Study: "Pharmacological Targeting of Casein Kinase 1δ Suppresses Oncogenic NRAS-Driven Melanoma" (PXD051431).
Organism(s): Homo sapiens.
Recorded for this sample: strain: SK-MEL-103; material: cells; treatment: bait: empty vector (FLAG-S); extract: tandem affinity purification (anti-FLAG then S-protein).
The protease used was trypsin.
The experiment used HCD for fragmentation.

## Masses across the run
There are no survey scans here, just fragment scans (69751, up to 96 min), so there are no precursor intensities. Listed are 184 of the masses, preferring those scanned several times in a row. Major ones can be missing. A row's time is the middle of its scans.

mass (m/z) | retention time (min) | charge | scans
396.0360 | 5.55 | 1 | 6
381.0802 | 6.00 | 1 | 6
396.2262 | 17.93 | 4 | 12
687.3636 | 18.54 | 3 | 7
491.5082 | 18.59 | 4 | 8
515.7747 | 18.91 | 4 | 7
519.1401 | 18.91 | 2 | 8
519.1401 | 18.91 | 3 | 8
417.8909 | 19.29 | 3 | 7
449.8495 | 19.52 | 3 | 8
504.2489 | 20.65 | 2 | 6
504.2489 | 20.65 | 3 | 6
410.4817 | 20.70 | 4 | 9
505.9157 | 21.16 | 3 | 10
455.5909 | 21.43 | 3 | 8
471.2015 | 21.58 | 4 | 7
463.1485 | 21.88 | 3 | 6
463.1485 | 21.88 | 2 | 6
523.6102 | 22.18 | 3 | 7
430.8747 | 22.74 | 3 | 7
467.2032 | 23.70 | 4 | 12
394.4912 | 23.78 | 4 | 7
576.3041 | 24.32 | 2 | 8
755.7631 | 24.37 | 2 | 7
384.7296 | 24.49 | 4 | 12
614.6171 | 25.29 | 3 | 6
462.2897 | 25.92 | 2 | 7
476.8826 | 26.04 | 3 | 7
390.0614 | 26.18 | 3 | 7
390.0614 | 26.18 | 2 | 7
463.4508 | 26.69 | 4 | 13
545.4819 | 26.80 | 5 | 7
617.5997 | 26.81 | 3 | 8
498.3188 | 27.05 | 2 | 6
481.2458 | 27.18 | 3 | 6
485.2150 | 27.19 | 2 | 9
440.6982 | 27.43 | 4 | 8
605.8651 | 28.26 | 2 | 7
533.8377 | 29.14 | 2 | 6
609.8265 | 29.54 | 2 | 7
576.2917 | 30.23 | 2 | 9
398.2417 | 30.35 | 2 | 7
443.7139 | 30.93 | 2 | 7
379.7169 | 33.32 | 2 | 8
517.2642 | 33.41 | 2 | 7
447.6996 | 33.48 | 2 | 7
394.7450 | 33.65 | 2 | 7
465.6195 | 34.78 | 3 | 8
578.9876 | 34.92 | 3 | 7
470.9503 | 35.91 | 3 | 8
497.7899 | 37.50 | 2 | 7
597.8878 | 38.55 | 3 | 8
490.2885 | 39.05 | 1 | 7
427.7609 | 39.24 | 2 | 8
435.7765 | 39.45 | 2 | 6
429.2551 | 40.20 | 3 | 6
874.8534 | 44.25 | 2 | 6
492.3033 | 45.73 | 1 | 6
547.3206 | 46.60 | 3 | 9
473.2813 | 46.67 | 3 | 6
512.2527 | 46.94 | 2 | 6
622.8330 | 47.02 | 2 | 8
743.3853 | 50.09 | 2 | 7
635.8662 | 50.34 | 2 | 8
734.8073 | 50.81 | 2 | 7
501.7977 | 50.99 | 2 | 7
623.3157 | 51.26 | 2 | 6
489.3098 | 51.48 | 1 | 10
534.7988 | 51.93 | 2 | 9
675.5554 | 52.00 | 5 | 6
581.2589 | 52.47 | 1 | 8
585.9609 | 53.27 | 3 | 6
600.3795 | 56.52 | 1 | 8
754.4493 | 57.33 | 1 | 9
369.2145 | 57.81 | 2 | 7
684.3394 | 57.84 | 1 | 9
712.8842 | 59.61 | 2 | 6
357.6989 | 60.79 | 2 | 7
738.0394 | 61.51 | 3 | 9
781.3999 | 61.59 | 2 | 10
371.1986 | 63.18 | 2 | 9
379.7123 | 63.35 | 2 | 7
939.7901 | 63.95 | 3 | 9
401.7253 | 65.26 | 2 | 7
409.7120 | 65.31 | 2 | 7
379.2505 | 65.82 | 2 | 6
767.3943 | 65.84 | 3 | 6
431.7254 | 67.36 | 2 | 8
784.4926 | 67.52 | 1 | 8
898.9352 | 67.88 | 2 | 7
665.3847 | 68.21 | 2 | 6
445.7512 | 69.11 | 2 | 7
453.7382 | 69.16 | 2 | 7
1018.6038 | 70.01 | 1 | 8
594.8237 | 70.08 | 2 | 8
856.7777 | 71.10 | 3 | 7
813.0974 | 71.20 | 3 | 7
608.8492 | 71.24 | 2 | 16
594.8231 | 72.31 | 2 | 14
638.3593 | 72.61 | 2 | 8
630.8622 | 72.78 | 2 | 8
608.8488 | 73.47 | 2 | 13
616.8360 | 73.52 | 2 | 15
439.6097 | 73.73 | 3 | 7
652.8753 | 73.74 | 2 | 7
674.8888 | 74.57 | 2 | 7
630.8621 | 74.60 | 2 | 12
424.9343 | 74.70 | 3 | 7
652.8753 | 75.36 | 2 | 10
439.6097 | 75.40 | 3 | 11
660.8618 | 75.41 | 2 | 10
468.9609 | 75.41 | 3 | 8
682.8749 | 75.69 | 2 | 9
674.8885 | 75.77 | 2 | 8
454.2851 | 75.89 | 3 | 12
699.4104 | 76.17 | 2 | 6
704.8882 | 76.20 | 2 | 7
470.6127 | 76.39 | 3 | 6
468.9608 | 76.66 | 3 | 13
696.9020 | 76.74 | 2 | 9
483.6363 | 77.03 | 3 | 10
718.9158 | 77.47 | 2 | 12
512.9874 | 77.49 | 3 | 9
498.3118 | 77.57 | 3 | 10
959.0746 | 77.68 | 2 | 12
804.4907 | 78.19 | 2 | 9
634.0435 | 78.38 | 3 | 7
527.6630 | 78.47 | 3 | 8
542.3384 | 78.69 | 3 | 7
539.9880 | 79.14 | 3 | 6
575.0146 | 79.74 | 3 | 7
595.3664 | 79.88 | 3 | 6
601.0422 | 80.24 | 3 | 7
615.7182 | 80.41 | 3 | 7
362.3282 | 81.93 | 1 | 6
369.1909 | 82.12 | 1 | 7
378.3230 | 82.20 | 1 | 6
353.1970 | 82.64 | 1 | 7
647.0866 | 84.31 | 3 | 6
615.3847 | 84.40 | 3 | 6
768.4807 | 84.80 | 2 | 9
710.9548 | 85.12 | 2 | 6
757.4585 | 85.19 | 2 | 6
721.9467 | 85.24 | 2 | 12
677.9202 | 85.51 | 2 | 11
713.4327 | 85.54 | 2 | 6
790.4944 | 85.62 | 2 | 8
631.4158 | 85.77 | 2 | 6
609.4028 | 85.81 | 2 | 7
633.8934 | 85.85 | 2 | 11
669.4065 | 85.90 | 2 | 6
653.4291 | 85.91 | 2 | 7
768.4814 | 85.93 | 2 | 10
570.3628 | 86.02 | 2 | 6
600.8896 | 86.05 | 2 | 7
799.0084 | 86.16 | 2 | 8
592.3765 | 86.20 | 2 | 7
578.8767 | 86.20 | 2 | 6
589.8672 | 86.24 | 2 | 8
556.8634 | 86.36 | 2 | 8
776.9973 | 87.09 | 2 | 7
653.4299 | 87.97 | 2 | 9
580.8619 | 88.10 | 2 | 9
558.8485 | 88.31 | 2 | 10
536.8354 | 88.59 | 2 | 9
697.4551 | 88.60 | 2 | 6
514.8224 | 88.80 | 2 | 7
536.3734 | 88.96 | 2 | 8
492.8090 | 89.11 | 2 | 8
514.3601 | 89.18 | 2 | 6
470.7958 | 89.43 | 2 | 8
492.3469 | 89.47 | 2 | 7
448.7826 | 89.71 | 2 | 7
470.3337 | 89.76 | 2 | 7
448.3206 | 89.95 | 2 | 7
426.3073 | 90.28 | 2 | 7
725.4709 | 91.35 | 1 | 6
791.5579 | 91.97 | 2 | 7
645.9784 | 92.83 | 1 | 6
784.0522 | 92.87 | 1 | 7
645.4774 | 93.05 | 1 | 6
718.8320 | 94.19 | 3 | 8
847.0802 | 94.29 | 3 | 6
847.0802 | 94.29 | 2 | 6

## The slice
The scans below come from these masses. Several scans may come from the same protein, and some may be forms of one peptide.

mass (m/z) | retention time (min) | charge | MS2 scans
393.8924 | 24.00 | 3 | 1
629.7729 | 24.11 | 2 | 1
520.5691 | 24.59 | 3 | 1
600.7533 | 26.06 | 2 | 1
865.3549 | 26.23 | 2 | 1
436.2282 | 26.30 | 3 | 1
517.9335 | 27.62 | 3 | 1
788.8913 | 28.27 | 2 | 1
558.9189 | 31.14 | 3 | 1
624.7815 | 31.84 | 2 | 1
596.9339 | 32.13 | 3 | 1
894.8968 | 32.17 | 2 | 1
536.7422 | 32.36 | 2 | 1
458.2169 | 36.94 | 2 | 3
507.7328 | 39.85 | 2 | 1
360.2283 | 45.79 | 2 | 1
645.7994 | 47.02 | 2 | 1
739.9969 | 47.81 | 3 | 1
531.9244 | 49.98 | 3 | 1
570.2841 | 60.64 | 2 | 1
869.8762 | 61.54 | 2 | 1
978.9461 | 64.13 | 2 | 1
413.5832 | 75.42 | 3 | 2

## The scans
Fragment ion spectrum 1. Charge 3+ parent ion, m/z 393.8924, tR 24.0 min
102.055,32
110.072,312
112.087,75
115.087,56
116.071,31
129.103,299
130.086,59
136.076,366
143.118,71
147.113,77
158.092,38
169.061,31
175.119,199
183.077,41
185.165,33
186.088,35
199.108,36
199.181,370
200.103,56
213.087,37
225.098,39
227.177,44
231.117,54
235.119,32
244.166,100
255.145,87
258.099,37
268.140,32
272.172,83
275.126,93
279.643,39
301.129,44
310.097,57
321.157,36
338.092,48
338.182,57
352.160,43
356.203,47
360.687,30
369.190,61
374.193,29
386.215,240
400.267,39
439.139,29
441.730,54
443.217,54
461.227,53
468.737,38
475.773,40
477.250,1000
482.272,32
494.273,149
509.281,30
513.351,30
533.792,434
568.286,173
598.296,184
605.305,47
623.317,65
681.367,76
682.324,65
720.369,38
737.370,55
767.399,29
Peptide: IIAQRPDNPR
Probability correct: 99%
Close rivals: -
Source protein: Drebrin (DBN1, Q16643)
What each peak is: 175.119 = y1, 272.172 = y2, 386.215 = y3, 598.296 = y5, 441.730 = y7^2, 477.250 = y8^2, 533.792 = y9^2, 227.177 = b2, 158.092 = y1-NH3, 255.145 = y2-NH3, 369.190 = y3-NH3, 737.370 = y6-NH3, 468.737 = y8-NH3^2, 494.273 = b9-H2O^2, 199.181 = a2, 200.103 = internal AQ, 213.087 = internal PD, 356.203 = internal AQR, 112.087 = immonium R-NH3

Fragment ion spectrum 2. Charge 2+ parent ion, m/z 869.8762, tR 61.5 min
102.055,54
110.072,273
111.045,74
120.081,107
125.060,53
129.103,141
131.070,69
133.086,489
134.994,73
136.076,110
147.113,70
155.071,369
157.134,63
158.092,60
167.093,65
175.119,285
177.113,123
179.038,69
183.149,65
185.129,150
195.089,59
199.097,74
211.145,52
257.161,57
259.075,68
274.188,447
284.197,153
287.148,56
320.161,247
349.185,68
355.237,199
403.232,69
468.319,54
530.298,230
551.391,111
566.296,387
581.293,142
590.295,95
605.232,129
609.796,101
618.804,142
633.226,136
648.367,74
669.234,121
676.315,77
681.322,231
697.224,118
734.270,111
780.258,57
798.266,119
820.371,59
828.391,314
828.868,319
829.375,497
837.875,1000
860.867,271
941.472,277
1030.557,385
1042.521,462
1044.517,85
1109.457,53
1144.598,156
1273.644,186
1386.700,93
Peptide: (pyro)-QM(ox)EDGHTLFDYEVR
Probability correct: 99%
Close rivals: -
Source protein: E3 ubiquitin-protein ligase UHRF1 (UHRF1, Q96T88)
What each peak is: 175.119 = y1, 274.188 = y2, 403.232 = y3, 566.296 = y4, 681.322 = y5, 828.391 = y6, 941.472 = y7, 1042.521 = y8, 590.295 = y9^2, 618.804 = y10^2, 676.315 = y11^2, 259.075 = b2, 697.224 = b6, 798.266 = b7, 158.092 = y1-NH3, 257.161 = y2-NH3, 581.293 = y9-H2O^2, 609.796 = y10-H2O^2, 633.226 = b6-CH4SO, 734.270 = b7-CH4SO, 780.258 = b7-H2O, 1109.457 = b10-CH4SO, 669.234 = a6, 837.875 = prec-CH4SO^2, 860.867 = prec-H2O^2, 102.055 = immonium E, 110.072 = immonium H, 120.081 = immonium F, 136.076 = immonium Y

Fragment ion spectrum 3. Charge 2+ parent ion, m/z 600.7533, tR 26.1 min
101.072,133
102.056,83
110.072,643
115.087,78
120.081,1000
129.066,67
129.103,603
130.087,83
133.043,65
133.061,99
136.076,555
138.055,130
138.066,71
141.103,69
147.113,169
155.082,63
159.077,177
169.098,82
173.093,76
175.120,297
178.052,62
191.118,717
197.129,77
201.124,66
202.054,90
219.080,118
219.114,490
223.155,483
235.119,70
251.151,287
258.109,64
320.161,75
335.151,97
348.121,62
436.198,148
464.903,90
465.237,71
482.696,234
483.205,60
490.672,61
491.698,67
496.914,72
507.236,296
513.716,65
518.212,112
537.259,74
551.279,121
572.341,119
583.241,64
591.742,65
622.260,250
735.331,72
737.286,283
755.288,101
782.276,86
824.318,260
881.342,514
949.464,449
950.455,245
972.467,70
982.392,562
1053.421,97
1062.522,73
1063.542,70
Peptide: FATGSDDATC(cam)R
Probability correct: 99%
Close rivals: -
Source protein: Guanine nucleotide-binding protein G(I)/G(S)/G(T) subunit beta-1 (GNB1, P62873) (or a close relative)
What each peak is: 175.120 = y1, 335.151 = y2, 436.198 = y3, 507.236 = y4, 622.260 = y5, 737.286 = y6, 824.318 = y7, 881.342 = y8, 982.392 = y9, 491.698 = y9^2, 1053.421 = y10, 219.114 = b2, 320.161 = b3, 482.696 = y9-H2O^2, 518.212 = y10-H2O^2, 191.118 = a2, 591.742 = prec-H2O^2, 155.082 = internal AT-H2O, 159.077 = internal TG, 173.093 = internal AT, 120.081 = immonium F, 133.043 = immonium C(cam)

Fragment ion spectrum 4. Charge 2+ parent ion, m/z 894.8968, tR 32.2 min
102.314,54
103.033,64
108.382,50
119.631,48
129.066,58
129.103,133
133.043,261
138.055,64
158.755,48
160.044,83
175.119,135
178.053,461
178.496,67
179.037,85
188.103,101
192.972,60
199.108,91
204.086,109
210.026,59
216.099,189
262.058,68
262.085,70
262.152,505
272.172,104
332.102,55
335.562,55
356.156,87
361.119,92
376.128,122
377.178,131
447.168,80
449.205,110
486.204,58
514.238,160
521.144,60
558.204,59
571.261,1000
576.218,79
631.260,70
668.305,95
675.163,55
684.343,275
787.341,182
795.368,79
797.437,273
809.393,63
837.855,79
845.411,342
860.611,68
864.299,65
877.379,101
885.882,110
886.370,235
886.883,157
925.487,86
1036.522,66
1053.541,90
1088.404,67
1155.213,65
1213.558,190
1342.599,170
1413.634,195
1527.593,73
Peptide: NTC(cam)AEC(cam)QQLIGHDSR
Probability correct: 99%
Close rivals: -
Source protein: Four and a half LIM domains protein 3 (FHL3, Q13643)
What each peak is: 175.119 = y1, 262.152 = y2, 377.178 = y3, 514.238 = y4, 571.261 = y5, 684.343 = y6, 797.437 = y7, 925.487 = y8, 1053.541 = y9, 1213.558 = y10, 1342.599 = y11, 1413.634 = y12, 787.341 = y13^2, 837.855 = y14^2, 216.099 = b2, 376.128 = b3, 447.168 = b4, 576.218 = b5, 864.299 = b7, 1036.522 = y9-NH3, 558.204 = b5-H2O, 1088.404 = b9-NH3, 188.103 = a2, 885.882 = prec-H2O^2, 886.370 = prec-NH3^2, 262.085 = internal TC(cam), 361.119 = internal C(cam)AE, 133.043 = immonium C(cam)

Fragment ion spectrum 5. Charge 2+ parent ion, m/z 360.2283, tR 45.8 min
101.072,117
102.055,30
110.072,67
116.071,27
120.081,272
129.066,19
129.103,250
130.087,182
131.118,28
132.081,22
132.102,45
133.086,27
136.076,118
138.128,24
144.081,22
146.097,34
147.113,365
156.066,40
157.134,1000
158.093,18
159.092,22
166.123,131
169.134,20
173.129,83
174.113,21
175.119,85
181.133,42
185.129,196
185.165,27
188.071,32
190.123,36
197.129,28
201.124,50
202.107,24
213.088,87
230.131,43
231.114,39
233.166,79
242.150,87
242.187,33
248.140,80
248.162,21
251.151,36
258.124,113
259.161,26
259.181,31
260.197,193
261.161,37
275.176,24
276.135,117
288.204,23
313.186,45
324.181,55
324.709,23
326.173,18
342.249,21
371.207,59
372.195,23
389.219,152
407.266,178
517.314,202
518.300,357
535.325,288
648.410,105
Peptide: AIGAFLK
Probability correct: 99%
Close rivals: -
Source protein: 4'-phosphopantetheine phosphatase (PANK4, Q9NVE7)
What each peak is: 147.113 = y1, 260.197 = y2, 407.266 = y3, 535.325 = y5, 648.410 = y6, 324.709 = y6^2, 185.129 = b2, 242.150 = b3, 313.186 = b4, 129.103 = y1-H2O, 130.087 = y1-NH3, 242.187 = y2-H2O, 518.300 = y5-NH3, 157.134 = a2, 101.072 = internal GA-CO, 129.066 = internal GA, 233.166 = internal FL-CO, 261.161 = internal FL, 276.135 = internal GAF, 389.219 = internal IGAF, 120.081 = immonium F

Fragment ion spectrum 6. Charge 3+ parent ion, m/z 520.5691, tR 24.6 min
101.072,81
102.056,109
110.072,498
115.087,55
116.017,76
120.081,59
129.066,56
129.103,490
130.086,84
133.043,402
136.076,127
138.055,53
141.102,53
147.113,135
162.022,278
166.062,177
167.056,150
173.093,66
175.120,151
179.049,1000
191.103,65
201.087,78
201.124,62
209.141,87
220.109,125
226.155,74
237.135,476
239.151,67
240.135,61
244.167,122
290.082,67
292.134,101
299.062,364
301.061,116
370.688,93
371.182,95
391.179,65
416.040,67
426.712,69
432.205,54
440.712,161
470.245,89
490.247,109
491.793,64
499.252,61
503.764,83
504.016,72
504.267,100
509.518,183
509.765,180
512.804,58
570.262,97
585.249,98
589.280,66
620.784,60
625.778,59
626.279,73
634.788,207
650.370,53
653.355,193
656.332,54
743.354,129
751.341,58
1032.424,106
Peptide: VHSQGPHHVC(cam)ELC(cam)
Probability correct: 99%
Close rivals: -
Source protein: Myc-associated zinc finger protein (MAZ, P56270)
What each peak is: 179.049 = y1, 292.134 = y2, 237.135 = b2, 743.354 = b7, 440.712 = b8^2, 490.247 = b9^2, 570.262 = b10^2, 634.788 = b11^2, 589.280 = b6-NH3, 432.205 = b8-NH3^2, 625.778 = b11-H2O^2, 626.279 = b11-NH3^2, 209.141 = a2, 101.072 = immonium Q, 102.056 = immonium E, 110.072 = immonium H, 133.043 = immonium C(cam)

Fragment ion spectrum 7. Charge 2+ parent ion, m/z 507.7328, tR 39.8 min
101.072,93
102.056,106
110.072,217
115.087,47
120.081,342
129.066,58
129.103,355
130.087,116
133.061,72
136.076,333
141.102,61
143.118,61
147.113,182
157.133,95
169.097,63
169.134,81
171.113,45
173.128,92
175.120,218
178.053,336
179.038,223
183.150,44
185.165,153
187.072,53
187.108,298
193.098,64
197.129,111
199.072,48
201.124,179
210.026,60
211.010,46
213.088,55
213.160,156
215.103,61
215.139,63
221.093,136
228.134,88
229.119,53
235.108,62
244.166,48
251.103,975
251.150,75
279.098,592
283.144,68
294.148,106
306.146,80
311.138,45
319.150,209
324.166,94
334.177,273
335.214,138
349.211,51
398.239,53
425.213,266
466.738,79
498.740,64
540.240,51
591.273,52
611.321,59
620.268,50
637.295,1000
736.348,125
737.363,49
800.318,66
Peptide: DYVPDSYR
Probability correct: 99%
Close rivals: -
Source protein: Protein PRRC2B (PRRC2B, Q5JSZ5)
What each peak is: 175.120 = y1, 425.213 = y3, 540.240 = y4, 637.295 = y5, 319.150 = y5^2, 736.348 = y6, 279.098 = b2, 620.268 = y5-NH3, 251.103 = a2, 136.076 = immonium Y

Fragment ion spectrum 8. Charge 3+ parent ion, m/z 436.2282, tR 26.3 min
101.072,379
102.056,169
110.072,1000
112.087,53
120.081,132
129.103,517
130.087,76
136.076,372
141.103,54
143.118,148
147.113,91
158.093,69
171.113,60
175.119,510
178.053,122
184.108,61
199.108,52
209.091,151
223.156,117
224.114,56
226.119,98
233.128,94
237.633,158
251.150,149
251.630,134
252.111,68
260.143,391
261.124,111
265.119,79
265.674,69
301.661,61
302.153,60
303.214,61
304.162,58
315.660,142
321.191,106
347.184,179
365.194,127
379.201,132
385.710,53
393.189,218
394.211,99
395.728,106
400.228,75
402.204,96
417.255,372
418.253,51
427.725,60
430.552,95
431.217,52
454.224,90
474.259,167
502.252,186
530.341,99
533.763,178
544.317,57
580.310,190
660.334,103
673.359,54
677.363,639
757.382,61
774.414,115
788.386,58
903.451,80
Peptide: HINHQPYLER
Probability correct: 99%
Close rivals: -
Source protein: Probable ATP-dependent RNA helicase DDX17 (DDX17, Q92841)
What each peak is: 175.119 = y1, 304.162 = y2, 580.310 = y4, 677.363 = y5, 251.150 = b2, 365.194 = b3, 502.252 = b4, 251.630 = b4^2, 315.660 = b5^2, 158.093 = y1-NH3, 660.334 = y5-NH3, 394.211 = y6-H2O^2, 347.184 = b3-H2O, 223.156 = a2, 474.259 = a4, 430.552 = prec-NH3^3, 224.114 = internal NH-CO, 226.119 = internal QP, 233.128 = internal PY-CO, 252.111 = internal NH, 261.124 = internal PY, 101.072 = immonium Q, 102.056 = immonium E, 110.072 = immonium H, 112.087 = immonium R-NH3, 136.076 = immonium Y

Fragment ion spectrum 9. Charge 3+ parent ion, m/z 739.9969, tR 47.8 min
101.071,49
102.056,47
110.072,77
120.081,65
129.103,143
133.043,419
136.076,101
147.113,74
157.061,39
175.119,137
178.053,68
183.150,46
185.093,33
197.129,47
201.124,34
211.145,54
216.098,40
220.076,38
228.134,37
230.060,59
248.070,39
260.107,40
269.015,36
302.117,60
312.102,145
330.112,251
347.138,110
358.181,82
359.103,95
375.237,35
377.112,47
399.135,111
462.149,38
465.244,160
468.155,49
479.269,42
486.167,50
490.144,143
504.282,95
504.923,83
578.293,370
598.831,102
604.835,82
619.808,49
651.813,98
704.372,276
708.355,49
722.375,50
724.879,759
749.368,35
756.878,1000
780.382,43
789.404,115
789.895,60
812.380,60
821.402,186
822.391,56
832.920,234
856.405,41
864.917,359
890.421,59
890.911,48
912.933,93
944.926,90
Peptide: C(pyrocam)SVC(cam)SEPIM(ox)PEPGRDETVR
Probability correct: 70%
Close rivals: -
Source protein: Zyxin (ZYX, Q15942), if the peptide is right
What each peak is: 175.119 = y1, 375.237 = y3, 504.282 = y4, 465.244 = y8^2, 578.293 = y10^2, 651.813 = y11^2, 708.355 = y12^2, 756.878 = y13^2, 821.402 = y14^2, 864.917 = y15^2, 944.926 = y16^2, 330.112 = b3, 490.144 = b4, 619.808 = y11-CH4SO^2, 724.879 = y13-CH4SO^2, 789.404 = y14-CH4SO^2, 832.920 = y15-CH4SO^2, 856.405 = y15-NH3^2, 912.933 = y16-CH4SO^2, 312.102 = b3-H2O, 302.117 = a3, 462.149 = a4, 183.150 = internal PI-CO, 201.124 = internal TV, 211.145 = internal PI, 220.076 = internal C(cam)S-CO, 230.060 = internal C(cam)S-H2O, 248.070 = internal C(cam)S, 260.107 = internal VC(cam), 347.138 = internal SVC(cam), 358.181 = internal PIM(ox), 359.103 = internal C(cam)SE-H2O, 377.112 = internal C(cam)SE, 102.056 = immonium E, 133.043 = immonium C(cam)

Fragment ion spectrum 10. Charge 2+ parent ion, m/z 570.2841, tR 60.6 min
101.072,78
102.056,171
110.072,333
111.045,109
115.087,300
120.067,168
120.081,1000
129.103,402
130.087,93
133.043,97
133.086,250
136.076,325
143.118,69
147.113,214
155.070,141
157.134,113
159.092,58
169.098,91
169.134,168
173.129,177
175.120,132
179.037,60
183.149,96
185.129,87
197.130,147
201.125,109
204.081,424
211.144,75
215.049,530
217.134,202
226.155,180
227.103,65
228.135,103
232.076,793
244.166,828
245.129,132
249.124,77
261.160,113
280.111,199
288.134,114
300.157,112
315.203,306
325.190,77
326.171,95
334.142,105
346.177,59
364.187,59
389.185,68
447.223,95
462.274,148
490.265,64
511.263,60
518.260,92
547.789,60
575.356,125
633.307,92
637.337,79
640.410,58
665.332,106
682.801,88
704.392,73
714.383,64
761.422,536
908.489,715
Peptide: AC(cam)FGELFAPK
Probability correct: 99%
Close rivals: -
Source protein: Four and a half LIM domains protein 3 (FHL3, Q13643)
What each peak is: 147.113 = y1, 244.166 = y2, 315.203 = y3, 462.274 = y4, 575.356 = y5, 761.422 = y7, 908.489 = y8, 232.076 = b2, 129.103 = y1-H2O, 130.087 = y1-NH3, 226.155 = y2-H2O, 204.081 = a2, 169.098 = internal AP, 261.160 = internal LF, 300.157 = internal GEL, 334.142 = internal FGE, 447.223 = internal FGEL, 102.056 = immonium E, 120.081 = immonium F, 133.043 = immonium C(cam)

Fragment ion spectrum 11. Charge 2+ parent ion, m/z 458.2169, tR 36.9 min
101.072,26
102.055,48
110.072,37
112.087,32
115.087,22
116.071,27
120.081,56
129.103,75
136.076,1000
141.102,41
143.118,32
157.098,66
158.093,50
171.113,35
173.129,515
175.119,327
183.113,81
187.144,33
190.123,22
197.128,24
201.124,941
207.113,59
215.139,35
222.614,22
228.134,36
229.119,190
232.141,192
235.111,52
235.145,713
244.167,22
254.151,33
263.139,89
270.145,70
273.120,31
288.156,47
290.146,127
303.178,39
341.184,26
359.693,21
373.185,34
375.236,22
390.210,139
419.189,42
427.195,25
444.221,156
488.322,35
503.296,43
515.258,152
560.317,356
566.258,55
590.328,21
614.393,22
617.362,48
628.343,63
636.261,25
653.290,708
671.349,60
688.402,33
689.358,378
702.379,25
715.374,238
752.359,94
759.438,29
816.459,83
Peptide: YVSFEDR
Probability correct: 99%
Close rivals: -
Source protein: Four and a half LIM domains protein 3 (FHL3, Q13643)
What each peak is: 175.119 = y1, 290.146 = y2, 419.189 = y3, 566.258 = y4, 653.290 = y5, 752.359 = y6, 263.139 = b2, 158.093 = y1-NH3, 273.120 = y2-NH3, 636.261 = y5-NH3, 235.145 = a2, 102.055 = immonium E, 112.087 = immonium R-NH3, 120.081 = immonium F, 136.076 = immonium Y

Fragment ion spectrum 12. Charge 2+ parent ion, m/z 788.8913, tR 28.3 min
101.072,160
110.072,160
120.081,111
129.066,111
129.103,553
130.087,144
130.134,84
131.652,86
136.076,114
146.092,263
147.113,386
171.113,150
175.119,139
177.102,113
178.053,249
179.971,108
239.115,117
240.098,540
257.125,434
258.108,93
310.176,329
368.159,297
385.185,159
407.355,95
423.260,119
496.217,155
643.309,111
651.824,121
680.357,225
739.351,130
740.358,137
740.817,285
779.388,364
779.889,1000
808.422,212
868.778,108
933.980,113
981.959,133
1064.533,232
Peptide: QQQQQQQEQLYK
Probability correct: 99%
Close rivals: -
Source protein: Protein PRRC2B (PRRC2B, Q5JSZ5)
What each peak is: 147.113 = y1, 310.176 = y2, 423.260 = y3, 680.357 = y5, 808.422 = y6, 1064.533 = y8, 257.125 = b2, 385.185 = b3, 129.103 = y1-H2O, 130.087 = y1-NH3, 651.824 = y10-H2O^2, 239.115 = b2-H2O, 240.098 = b2-NH3, 368.159 = b3-NH3, 496.217 = b4-NH3, 101.072 = a1, 779.889 = prec-H2O^2, 258.108 = internal QE, 136.076 = immonium Y

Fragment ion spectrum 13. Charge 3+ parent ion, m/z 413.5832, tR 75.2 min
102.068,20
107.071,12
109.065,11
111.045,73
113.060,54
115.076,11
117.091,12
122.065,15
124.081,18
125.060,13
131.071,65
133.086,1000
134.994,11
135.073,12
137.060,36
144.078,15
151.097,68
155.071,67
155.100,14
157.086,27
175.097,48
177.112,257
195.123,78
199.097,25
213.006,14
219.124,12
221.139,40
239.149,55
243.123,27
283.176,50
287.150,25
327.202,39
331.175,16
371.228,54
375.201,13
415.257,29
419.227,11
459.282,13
Peptide: not identified

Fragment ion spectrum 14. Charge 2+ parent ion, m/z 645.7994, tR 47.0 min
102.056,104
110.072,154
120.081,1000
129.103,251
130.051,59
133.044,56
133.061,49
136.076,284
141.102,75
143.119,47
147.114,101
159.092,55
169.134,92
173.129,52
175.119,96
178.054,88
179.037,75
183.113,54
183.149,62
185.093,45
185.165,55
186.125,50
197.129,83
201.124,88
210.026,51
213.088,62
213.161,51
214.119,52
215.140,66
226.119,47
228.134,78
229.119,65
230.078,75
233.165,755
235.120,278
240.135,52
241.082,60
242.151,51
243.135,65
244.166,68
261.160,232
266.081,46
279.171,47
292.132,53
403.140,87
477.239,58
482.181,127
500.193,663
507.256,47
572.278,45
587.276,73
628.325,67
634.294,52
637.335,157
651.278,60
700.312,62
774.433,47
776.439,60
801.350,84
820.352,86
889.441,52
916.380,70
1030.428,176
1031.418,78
Peptide: FLNDTSLPHSC(cam)
Probability correct: 99%
Close rivals: -
Source protein: Unconventional myosin-Ib (MYO1B, O43795)
What each peak is: 266.081 = y2, 403.140 = y3, 500.193 = y4, 700.312 = y6, 801.350 = y7, 916.380 = y8, 1030.428 = y9, 261.160 = b2, 482.181 = y4-H2O, 233.165 = a2, 173.129 = internal SL-CO, 183.113 = internal SL-H2O, 201.124 = internal SL, 228.134 = internal LN, 230.078 = internal ND, 235.120 = internal PH, 110.072 = immonium H, 120.081 = immonium F, 133.044 = immonium C(cam)

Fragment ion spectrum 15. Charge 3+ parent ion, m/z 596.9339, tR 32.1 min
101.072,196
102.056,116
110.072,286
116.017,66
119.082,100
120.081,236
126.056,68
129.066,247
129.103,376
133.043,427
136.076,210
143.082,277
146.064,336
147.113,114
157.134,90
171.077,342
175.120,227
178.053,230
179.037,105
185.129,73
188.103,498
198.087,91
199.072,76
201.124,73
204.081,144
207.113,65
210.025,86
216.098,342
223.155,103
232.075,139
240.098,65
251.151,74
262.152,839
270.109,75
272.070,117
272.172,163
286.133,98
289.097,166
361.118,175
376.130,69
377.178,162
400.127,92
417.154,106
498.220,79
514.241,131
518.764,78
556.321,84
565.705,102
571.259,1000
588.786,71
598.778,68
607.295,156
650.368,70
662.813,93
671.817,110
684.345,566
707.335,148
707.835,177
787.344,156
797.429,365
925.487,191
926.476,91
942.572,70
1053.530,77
Same neutral mass as scan 4, at another charge and at about the same time. Recurring here: that scan's y2, y3, y4, y5, y6, y7, y8 and y13^2.
Peptide: NTC(cam)AEC(cam)QQLIGHDSR
Probability correct: 99%
Close rivals: -
Source protein: Four and a half LIM domains protein 3 (FHL3, Q13643)
What each peak is: 175.120 = y1, 262.152 = y2, 377.178 = y3, 514.241 = y4, 571.259 = y5, 286.133 = y5^2, 684.345 = y6, 797.429 = y7, 925.487 = y8, 607.295 = y10^2, 671.817 = y11^2, 707.335 = y12^2, 787.344 = y13^2, 216.098 = b2, 376.130 = b3, 518.764 = y9-NH3^2, 598.778 = y10-NH3^2, 662.813 = y11-H2O^2, 198.087 = b2-H2O, 199.072 = b2-NH3, 188.103 = a2, 204.081 = internal C(cam)A-CO, 232.075 = internal C(cam)A, 289.097 = internal C(cam)Q, 361.118 = internal C(cam)AE, 417.154 = internal C(cam)QQ, 101.072 = immonium Q, 102.056 = immonium E, 110.072 = immonium H, 133.043 = immonium C(cam), 707.835 = y12^2 M+1

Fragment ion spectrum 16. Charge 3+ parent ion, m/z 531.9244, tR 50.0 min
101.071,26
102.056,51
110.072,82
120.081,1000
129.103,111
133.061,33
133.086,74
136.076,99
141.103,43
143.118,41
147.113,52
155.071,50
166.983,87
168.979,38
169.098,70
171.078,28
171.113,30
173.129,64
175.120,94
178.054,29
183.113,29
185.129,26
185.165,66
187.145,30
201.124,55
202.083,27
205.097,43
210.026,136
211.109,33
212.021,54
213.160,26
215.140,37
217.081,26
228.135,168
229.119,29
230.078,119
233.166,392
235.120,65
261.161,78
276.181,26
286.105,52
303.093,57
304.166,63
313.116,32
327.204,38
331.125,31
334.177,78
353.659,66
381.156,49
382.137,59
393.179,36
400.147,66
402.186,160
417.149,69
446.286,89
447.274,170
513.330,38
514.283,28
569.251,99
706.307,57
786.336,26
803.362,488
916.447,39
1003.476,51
Against scan 14, this peptide measures about 303.17 Da heavier. Recurring here: scan 14's b2. Shifted by that mass: scan 14's y2 to 569.251 (y4 here), y3 to 706.307 (y5 here), y4 to 803.362 (y6 here), y6 to 1003.476 (y8 here).
Peptide: FLNDTSLPHSC(cam)FR
Probability correct: 99%
Close rivals: -
Source protein: Unconventional myosin-Ib (MYO1B, O43795)
What each peak is: 175.120 = y1, 569.251 = y4, 706.307 = y5, 353.659 = y5^2, 803.362 = y6, 402.186 = y6^2, 916.447 = y7, 1003.476 = y8, 261.161 = b2, 786.336 = y6-NH3, 393.179 = y6-H2O^2, 233.166 = a2, 173.129 = internal SL-CO, 183.113 = internal SL-H2O, 201.124 = internal SL, 202.083 = internal ND-CO, 217.081 = internal DT, 228.135 = internal LN, 230.078 = internal ND, 235.120 = internal PH, 313.116 = internal NDT-H2O, 331.125 = internal NDT, 110.072 = immonium H, 120.081 = immonium F

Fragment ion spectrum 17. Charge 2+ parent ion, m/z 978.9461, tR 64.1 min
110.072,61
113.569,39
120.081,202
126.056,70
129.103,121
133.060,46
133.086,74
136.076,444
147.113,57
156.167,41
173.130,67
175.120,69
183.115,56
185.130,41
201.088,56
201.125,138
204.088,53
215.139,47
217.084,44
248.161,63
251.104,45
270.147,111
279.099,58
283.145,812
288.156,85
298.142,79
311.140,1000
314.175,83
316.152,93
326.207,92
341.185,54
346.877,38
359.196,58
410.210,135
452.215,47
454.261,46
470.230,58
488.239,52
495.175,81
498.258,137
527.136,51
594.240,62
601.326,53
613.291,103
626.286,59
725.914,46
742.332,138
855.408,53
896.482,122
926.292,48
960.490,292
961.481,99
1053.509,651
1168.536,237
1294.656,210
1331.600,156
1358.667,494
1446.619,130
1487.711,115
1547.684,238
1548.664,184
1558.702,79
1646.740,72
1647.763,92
Peptide: YFVTDYDPTIEDSYTK
Probability correct: 99%
Close rivals: -
Source protein: Ras-related protein R-Ras2 (RRAS2, P62070)
What each peak is: 147.113 = y1, 248.161 = y2, 498.258 = y4, 613.291 = y5, 742.332 = y6, 855.408 = y7, 1053.509 = y9, 1168.536 = y10, 1331.600 = y11, 1446.619 = y12, 1547.684 = y13, 1646.740 = y14, 311.140 = b2, 410.210 = b3, 626.286 = b5, 129.103 = y1-H2O, 283.145 = a2, 173.130 = internal VT-CO, 183.115 = internal VT-H2O, 201.125 = internal VT, 215.139 = internal TI, 217.084 = internal TD, 251.104 = internal SY, 279.099 = internal DY, 298.142 = internal VTD-H2O, 316.152 = internal VTD, 495.175 = internal TDYD, 120.081 = immonium F, 136.076 = immonium Y

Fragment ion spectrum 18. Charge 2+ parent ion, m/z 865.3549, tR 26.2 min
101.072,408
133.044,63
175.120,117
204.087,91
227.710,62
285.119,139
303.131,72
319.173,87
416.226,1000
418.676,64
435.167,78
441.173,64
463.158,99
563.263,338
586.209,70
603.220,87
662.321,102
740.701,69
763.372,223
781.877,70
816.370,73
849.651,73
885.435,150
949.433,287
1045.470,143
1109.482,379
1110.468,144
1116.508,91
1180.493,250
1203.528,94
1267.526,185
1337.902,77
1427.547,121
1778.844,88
Peptide: SSQC(cam)SAC(cam)GETVM(ox)PGSR
Probability correct: 99%
Close rivals: -
Source protein: Four and a half LIM domains protein 3 (FHL3, Q13643)
What each peak is: 175.120 = y1, 319.173 = y3, 416.226 = y4, 563.263 = y5, 662.321 = y6, 763.372 = y7, 949.433 = y9, 1109.482 = y10, 1180.493 = y11, 1267.526 = y12, 1427.547 = y13, 303.131 = b3, 463.158 = b4, 885.435 = y9-CH4SO, 1045.470 = y10-CH4SO, 1116.508 = y11-CH4SO, 1203.528 = y12-CH4SO, 285.119 = b3-H2O, 603.220 = b6-H2O, 435.167 = a4, 101.072 = immonium Q, 133.044 = immonium C(cam)

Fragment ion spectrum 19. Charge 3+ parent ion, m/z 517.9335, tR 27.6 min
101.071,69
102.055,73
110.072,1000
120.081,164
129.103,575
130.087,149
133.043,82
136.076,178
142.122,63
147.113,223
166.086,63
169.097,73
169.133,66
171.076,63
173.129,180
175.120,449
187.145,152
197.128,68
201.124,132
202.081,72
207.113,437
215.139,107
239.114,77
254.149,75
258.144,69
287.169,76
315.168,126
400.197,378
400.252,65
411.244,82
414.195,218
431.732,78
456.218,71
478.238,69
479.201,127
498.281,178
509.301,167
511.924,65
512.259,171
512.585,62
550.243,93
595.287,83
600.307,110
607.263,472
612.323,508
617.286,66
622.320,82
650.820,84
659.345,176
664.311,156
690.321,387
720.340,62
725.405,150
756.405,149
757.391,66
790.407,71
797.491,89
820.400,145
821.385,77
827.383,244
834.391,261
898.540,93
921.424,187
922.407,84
Peptide: SFSRPDHLNSHVR
Probability correct: 99%
Close rivals: -
Source protein: Myc-associated zinc finger protein (MAZ, P56270)
What each peak is: 175.120 = y1, 411.244 = y3, 498.281 = y4, 612.323 = y5, 725.405 = y6, 431.732 = y7^2, 659.345 = y11^2, 478.238 = b4, 690.321 = b6, 827.383 = b7, 414.195 = b7^2, 595.287 = y5-NH3, 207.113 = a2, 511.924 = prec-H2O^3, 512.259 = prec-NH3^3, 202.081 = internal NS, 315.168 = internal LNS, 456.218 = internal SRPD, 664.311 = internal PDHLNS, 110.072 = immonium H, 120.081 = immonium F

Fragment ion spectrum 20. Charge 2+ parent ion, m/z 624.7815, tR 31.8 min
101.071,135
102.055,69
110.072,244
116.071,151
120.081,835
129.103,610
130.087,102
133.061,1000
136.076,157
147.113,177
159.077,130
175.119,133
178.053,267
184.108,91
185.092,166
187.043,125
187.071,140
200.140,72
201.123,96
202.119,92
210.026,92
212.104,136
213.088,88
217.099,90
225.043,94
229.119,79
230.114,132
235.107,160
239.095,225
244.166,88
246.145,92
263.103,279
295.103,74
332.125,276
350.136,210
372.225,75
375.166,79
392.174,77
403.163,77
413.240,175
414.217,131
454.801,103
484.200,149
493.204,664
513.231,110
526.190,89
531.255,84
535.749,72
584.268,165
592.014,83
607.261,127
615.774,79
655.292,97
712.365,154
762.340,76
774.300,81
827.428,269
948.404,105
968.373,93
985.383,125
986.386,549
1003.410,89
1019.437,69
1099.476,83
Peptide: QTFTGHESDIN
Probability correct: 40%
Close rivals: -
Source protein: Guanine nucleotide-binding protein G(I)/G(S)/G(T) subunit beta-1 (GNB1, P62873) (or a close relative), if the peptide is right
What each peak is: 133.061 = y1, 246.145 = y2, 1019.437 = y9, 230.114 = b2, 1003.410 = b9, 229.119 = y2-NH3, 212.104 = b2-H2O, 213.088 = b2-NH3, 392.174 = b7-H2O^2, 986.386 = b9-NH3, 493.204 = b9-H2O^2, 1099.476 = b10-NH3, 101.071 = a1, 202.119 = a2, 615.774 = prec-H2O^2, 159.077 = internal TG, 102.055 = immonium E, 110.072 = immonium H, 120.081 = immonium F

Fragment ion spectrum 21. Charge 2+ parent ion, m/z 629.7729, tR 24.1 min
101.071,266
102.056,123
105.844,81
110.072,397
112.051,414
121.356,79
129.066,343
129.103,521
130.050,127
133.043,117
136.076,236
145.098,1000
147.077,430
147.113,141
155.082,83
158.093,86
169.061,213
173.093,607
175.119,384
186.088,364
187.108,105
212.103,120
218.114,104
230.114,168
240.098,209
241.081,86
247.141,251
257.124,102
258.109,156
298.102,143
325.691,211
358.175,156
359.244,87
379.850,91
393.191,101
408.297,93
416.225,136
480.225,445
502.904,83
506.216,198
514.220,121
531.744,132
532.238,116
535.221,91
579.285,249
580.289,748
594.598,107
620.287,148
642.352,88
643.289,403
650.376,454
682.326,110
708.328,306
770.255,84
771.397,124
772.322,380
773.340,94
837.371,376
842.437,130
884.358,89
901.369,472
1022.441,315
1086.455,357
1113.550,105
Peptide: TAGQEEYSAM(ox)R
Probability correct: 99%
Close rivals: -
Source protein: GTPase NRas (NRAS, P01111) (or a close relative)
What each peak is: 175.119 = y1, 393.191 = y3, 480.225 = y4, 643.289 = y5, 901.369 = y7, 1086.455 = y9, 173.093 = b2, 230.114 = b3, 358.175 = b4, 158.093 = y1-NH3, 416.225 = y4-CH4SO, 708.328 = y6-CH4SO, 837.371 = y7-CH4SO, 506.216 = y8-H2O^2, 535.221 = y9-NH3^2, 155.082 = b2-H2O, 212.103 = b3-H2O, 145.098 = a2, 257.124 = internal AGQ, 101.071 = immonium Q, 102.056 = immonium E, 136.076 = immonium Y

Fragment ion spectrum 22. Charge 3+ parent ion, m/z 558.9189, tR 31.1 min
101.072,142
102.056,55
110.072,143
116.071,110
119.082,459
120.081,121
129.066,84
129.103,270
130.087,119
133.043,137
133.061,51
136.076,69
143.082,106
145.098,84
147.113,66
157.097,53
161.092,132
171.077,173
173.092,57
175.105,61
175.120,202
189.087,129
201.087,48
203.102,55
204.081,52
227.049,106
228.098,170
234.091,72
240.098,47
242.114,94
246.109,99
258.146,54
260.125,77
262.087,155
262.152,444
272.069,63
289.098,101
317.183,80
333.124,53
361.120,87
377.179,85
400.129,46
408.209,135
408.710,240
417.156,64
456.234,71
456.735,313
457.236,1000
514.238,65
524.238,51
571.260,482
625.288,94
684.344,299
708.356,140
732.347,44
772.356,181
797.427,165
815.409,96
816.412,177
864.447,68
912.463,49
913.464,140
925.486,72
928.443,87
Compared with scan 4, this peptide measures about 114.04 Da lighter. Shared peaks include scan 4's y1, y2, y3, y4, y5, y6, y7 and y8. Moved by the same mass: that scan's b3 to 262.087 (b2 here), b4 to 333.124 (b3 here).
Peptide: TC(cam)AEC(cam)QQLIGHDSR
Probability correct: 99%
Close rivals: -
Source protein: Four and a half LIM domains protein 3 (FHL3, Q13643)
What each peak is: 175.120 = y1, 262.152 = y2, 377.179 = y3, 514.238 = y4, 571.260 = y5, 684.344 = y6, 797.427 = y7, 925.486 = y8, 262.087 = b2, 333.124 = b3, 234.091 = a2, 361.120 = internal C(cam)AE, 417.156 = internal C(cam)QQ, 101.072 = immonium Q, 102.056 = immonium E, 110.072 = immonium H, 133.043 = immonium C(cam)

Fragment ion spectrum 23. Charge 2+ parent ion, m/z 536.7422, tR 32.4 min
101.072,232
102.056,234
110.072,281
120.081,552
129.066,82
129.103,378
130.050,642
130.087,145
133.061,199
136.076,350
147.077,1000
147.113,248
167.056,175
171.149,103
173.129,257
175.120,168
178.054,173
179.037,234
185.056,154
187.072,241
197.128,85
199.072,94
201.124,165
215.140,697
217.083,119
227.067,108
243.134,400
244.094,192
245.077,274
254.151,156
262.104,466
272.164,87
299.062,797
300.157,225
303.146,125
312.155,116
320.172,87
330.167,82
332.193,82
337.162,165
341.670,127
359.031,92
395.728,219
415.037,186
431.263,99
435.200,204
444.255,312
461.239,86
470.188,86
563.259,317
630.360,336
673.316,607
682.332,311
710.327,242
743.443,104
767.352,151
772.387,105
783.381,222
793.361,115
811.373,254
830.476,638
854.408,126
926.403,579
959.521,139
Peptide: YRDQFTDQ
Probability correct: 99%
Close rivals: -
Source protein: Unconventional myosin-Ib (MYO1B, O43795)
What each peak is: 147.077 = y1, 262.104 = y2, 320.172 = b2, 435.200 = b3, 563.259 = b4, 710.327 = b5, 811.373 = b6, 926.403 = b7, 129.066 = y1-H2O, 130.050 = y1-NH3, 244.094 = y2-H2O, 245.077 = y2-NH3, 303.146 = b2-NH3, 793.361 = b6-H2O, 682.332 = a5, 783.381 = a6, 101.072 = immonium Q, 120.081 = immonium F, 136.076 = immonium Y

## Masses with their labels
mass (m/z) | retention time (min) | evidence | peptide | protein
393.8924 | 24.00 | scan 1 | IIAQRPDNPR | DBN1
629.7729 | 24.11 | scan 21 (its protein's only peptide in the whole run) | TAGQEEYSAM(ox)R | NRAS (or a close relative) (rests on one peptide)
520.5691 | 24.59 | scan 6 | VHSQGPHHVC(cam)ELC(cam) | MAZ
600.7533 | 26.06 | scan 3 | FATGSDDATC(cam)R | GNB1 (or a close relative)
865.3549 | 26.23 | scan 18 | SSQC(cam)SAC(cam)GETVM(ox)PGSR | FHL3
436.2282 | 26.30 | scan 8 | HINHQPYLER | DDX17
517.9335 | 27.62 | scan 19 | SFSRPDHLNSHVR | MAZ
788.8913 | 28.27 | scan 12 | QQQQQQQEQLYK | PRRC2B
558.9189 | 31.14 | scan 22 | TC(cam)AEC(cam)QQLIGHDSR | FHL3
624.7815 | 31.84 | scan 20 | QTFTGHESDIN (only a guess) | GNB1 (or a close relative), if the peptide is right
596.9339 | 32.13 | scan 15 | NTC(cam)AEC(cam)QQLIGHDSR | FHL3
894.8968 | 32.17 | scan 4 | NTC(cam)AEC(cam)QQLIGHDSR | FHL3
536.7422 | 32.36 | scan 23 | YRDQFTDQ | MYO1B
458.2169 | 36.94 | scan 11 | YVSFEDR | FHL3
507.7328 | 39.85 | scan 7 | DYVPDSYR | PRRC2B
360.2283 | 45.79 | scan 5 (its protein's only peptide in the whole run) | AIGAFLK | PANK4 (rests on one peptide)
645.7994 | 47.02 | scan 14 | FLNDTSLPHSC(cam) | MYO1B
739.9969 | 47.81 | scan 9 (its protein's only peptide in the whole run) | C(pyrocam)SVC(cam)SEPIM(ox)PEPGRDETVR (uncertain) | ZYX, if the peptide is right (rests on one peptide)
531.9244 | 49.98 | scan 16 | FLNDTSLPHSC(cam)FR | MYO1B
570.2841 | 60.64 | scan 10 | AC(cam)FGELFAPK | FHL3
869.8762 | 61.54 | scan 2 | (pyro)-QM(ox)EDGHTLFDYEVR | UHRF1
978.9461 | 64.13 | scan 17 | YFVTDYDPTIEDSYTK | RRAS2
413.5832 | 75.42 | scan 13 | no label | -

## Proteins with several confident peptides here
- Scans 4, 10, 11, 15, 18 and 22: 5 peptides of Four and a half LIM domains protein 3 (FHL3, Q13643). These scans cover residues 38-52, 98-113, 211-220 and 236-242 of its 280 residues.
- Scans 6 and 19: 2 peptides of Myc-associated zinc finger protein (MAZ, P56270). These scans cover residues 345-357 and 412-424 of its 477 residues.
- Scans 7 and 12: 2 peptides of Protein PRRC2B (PRRC2B, Q5JSZ5). These scans cover residues 631-642 and 1254-1261 of its 2229 residues.
- Scans 14, 16 and 23: 3 peptides of Unconventional myosin-Ib (MYO1B, O43795). These scans cover residues 499-511 and 926-933 of its 1136 residues.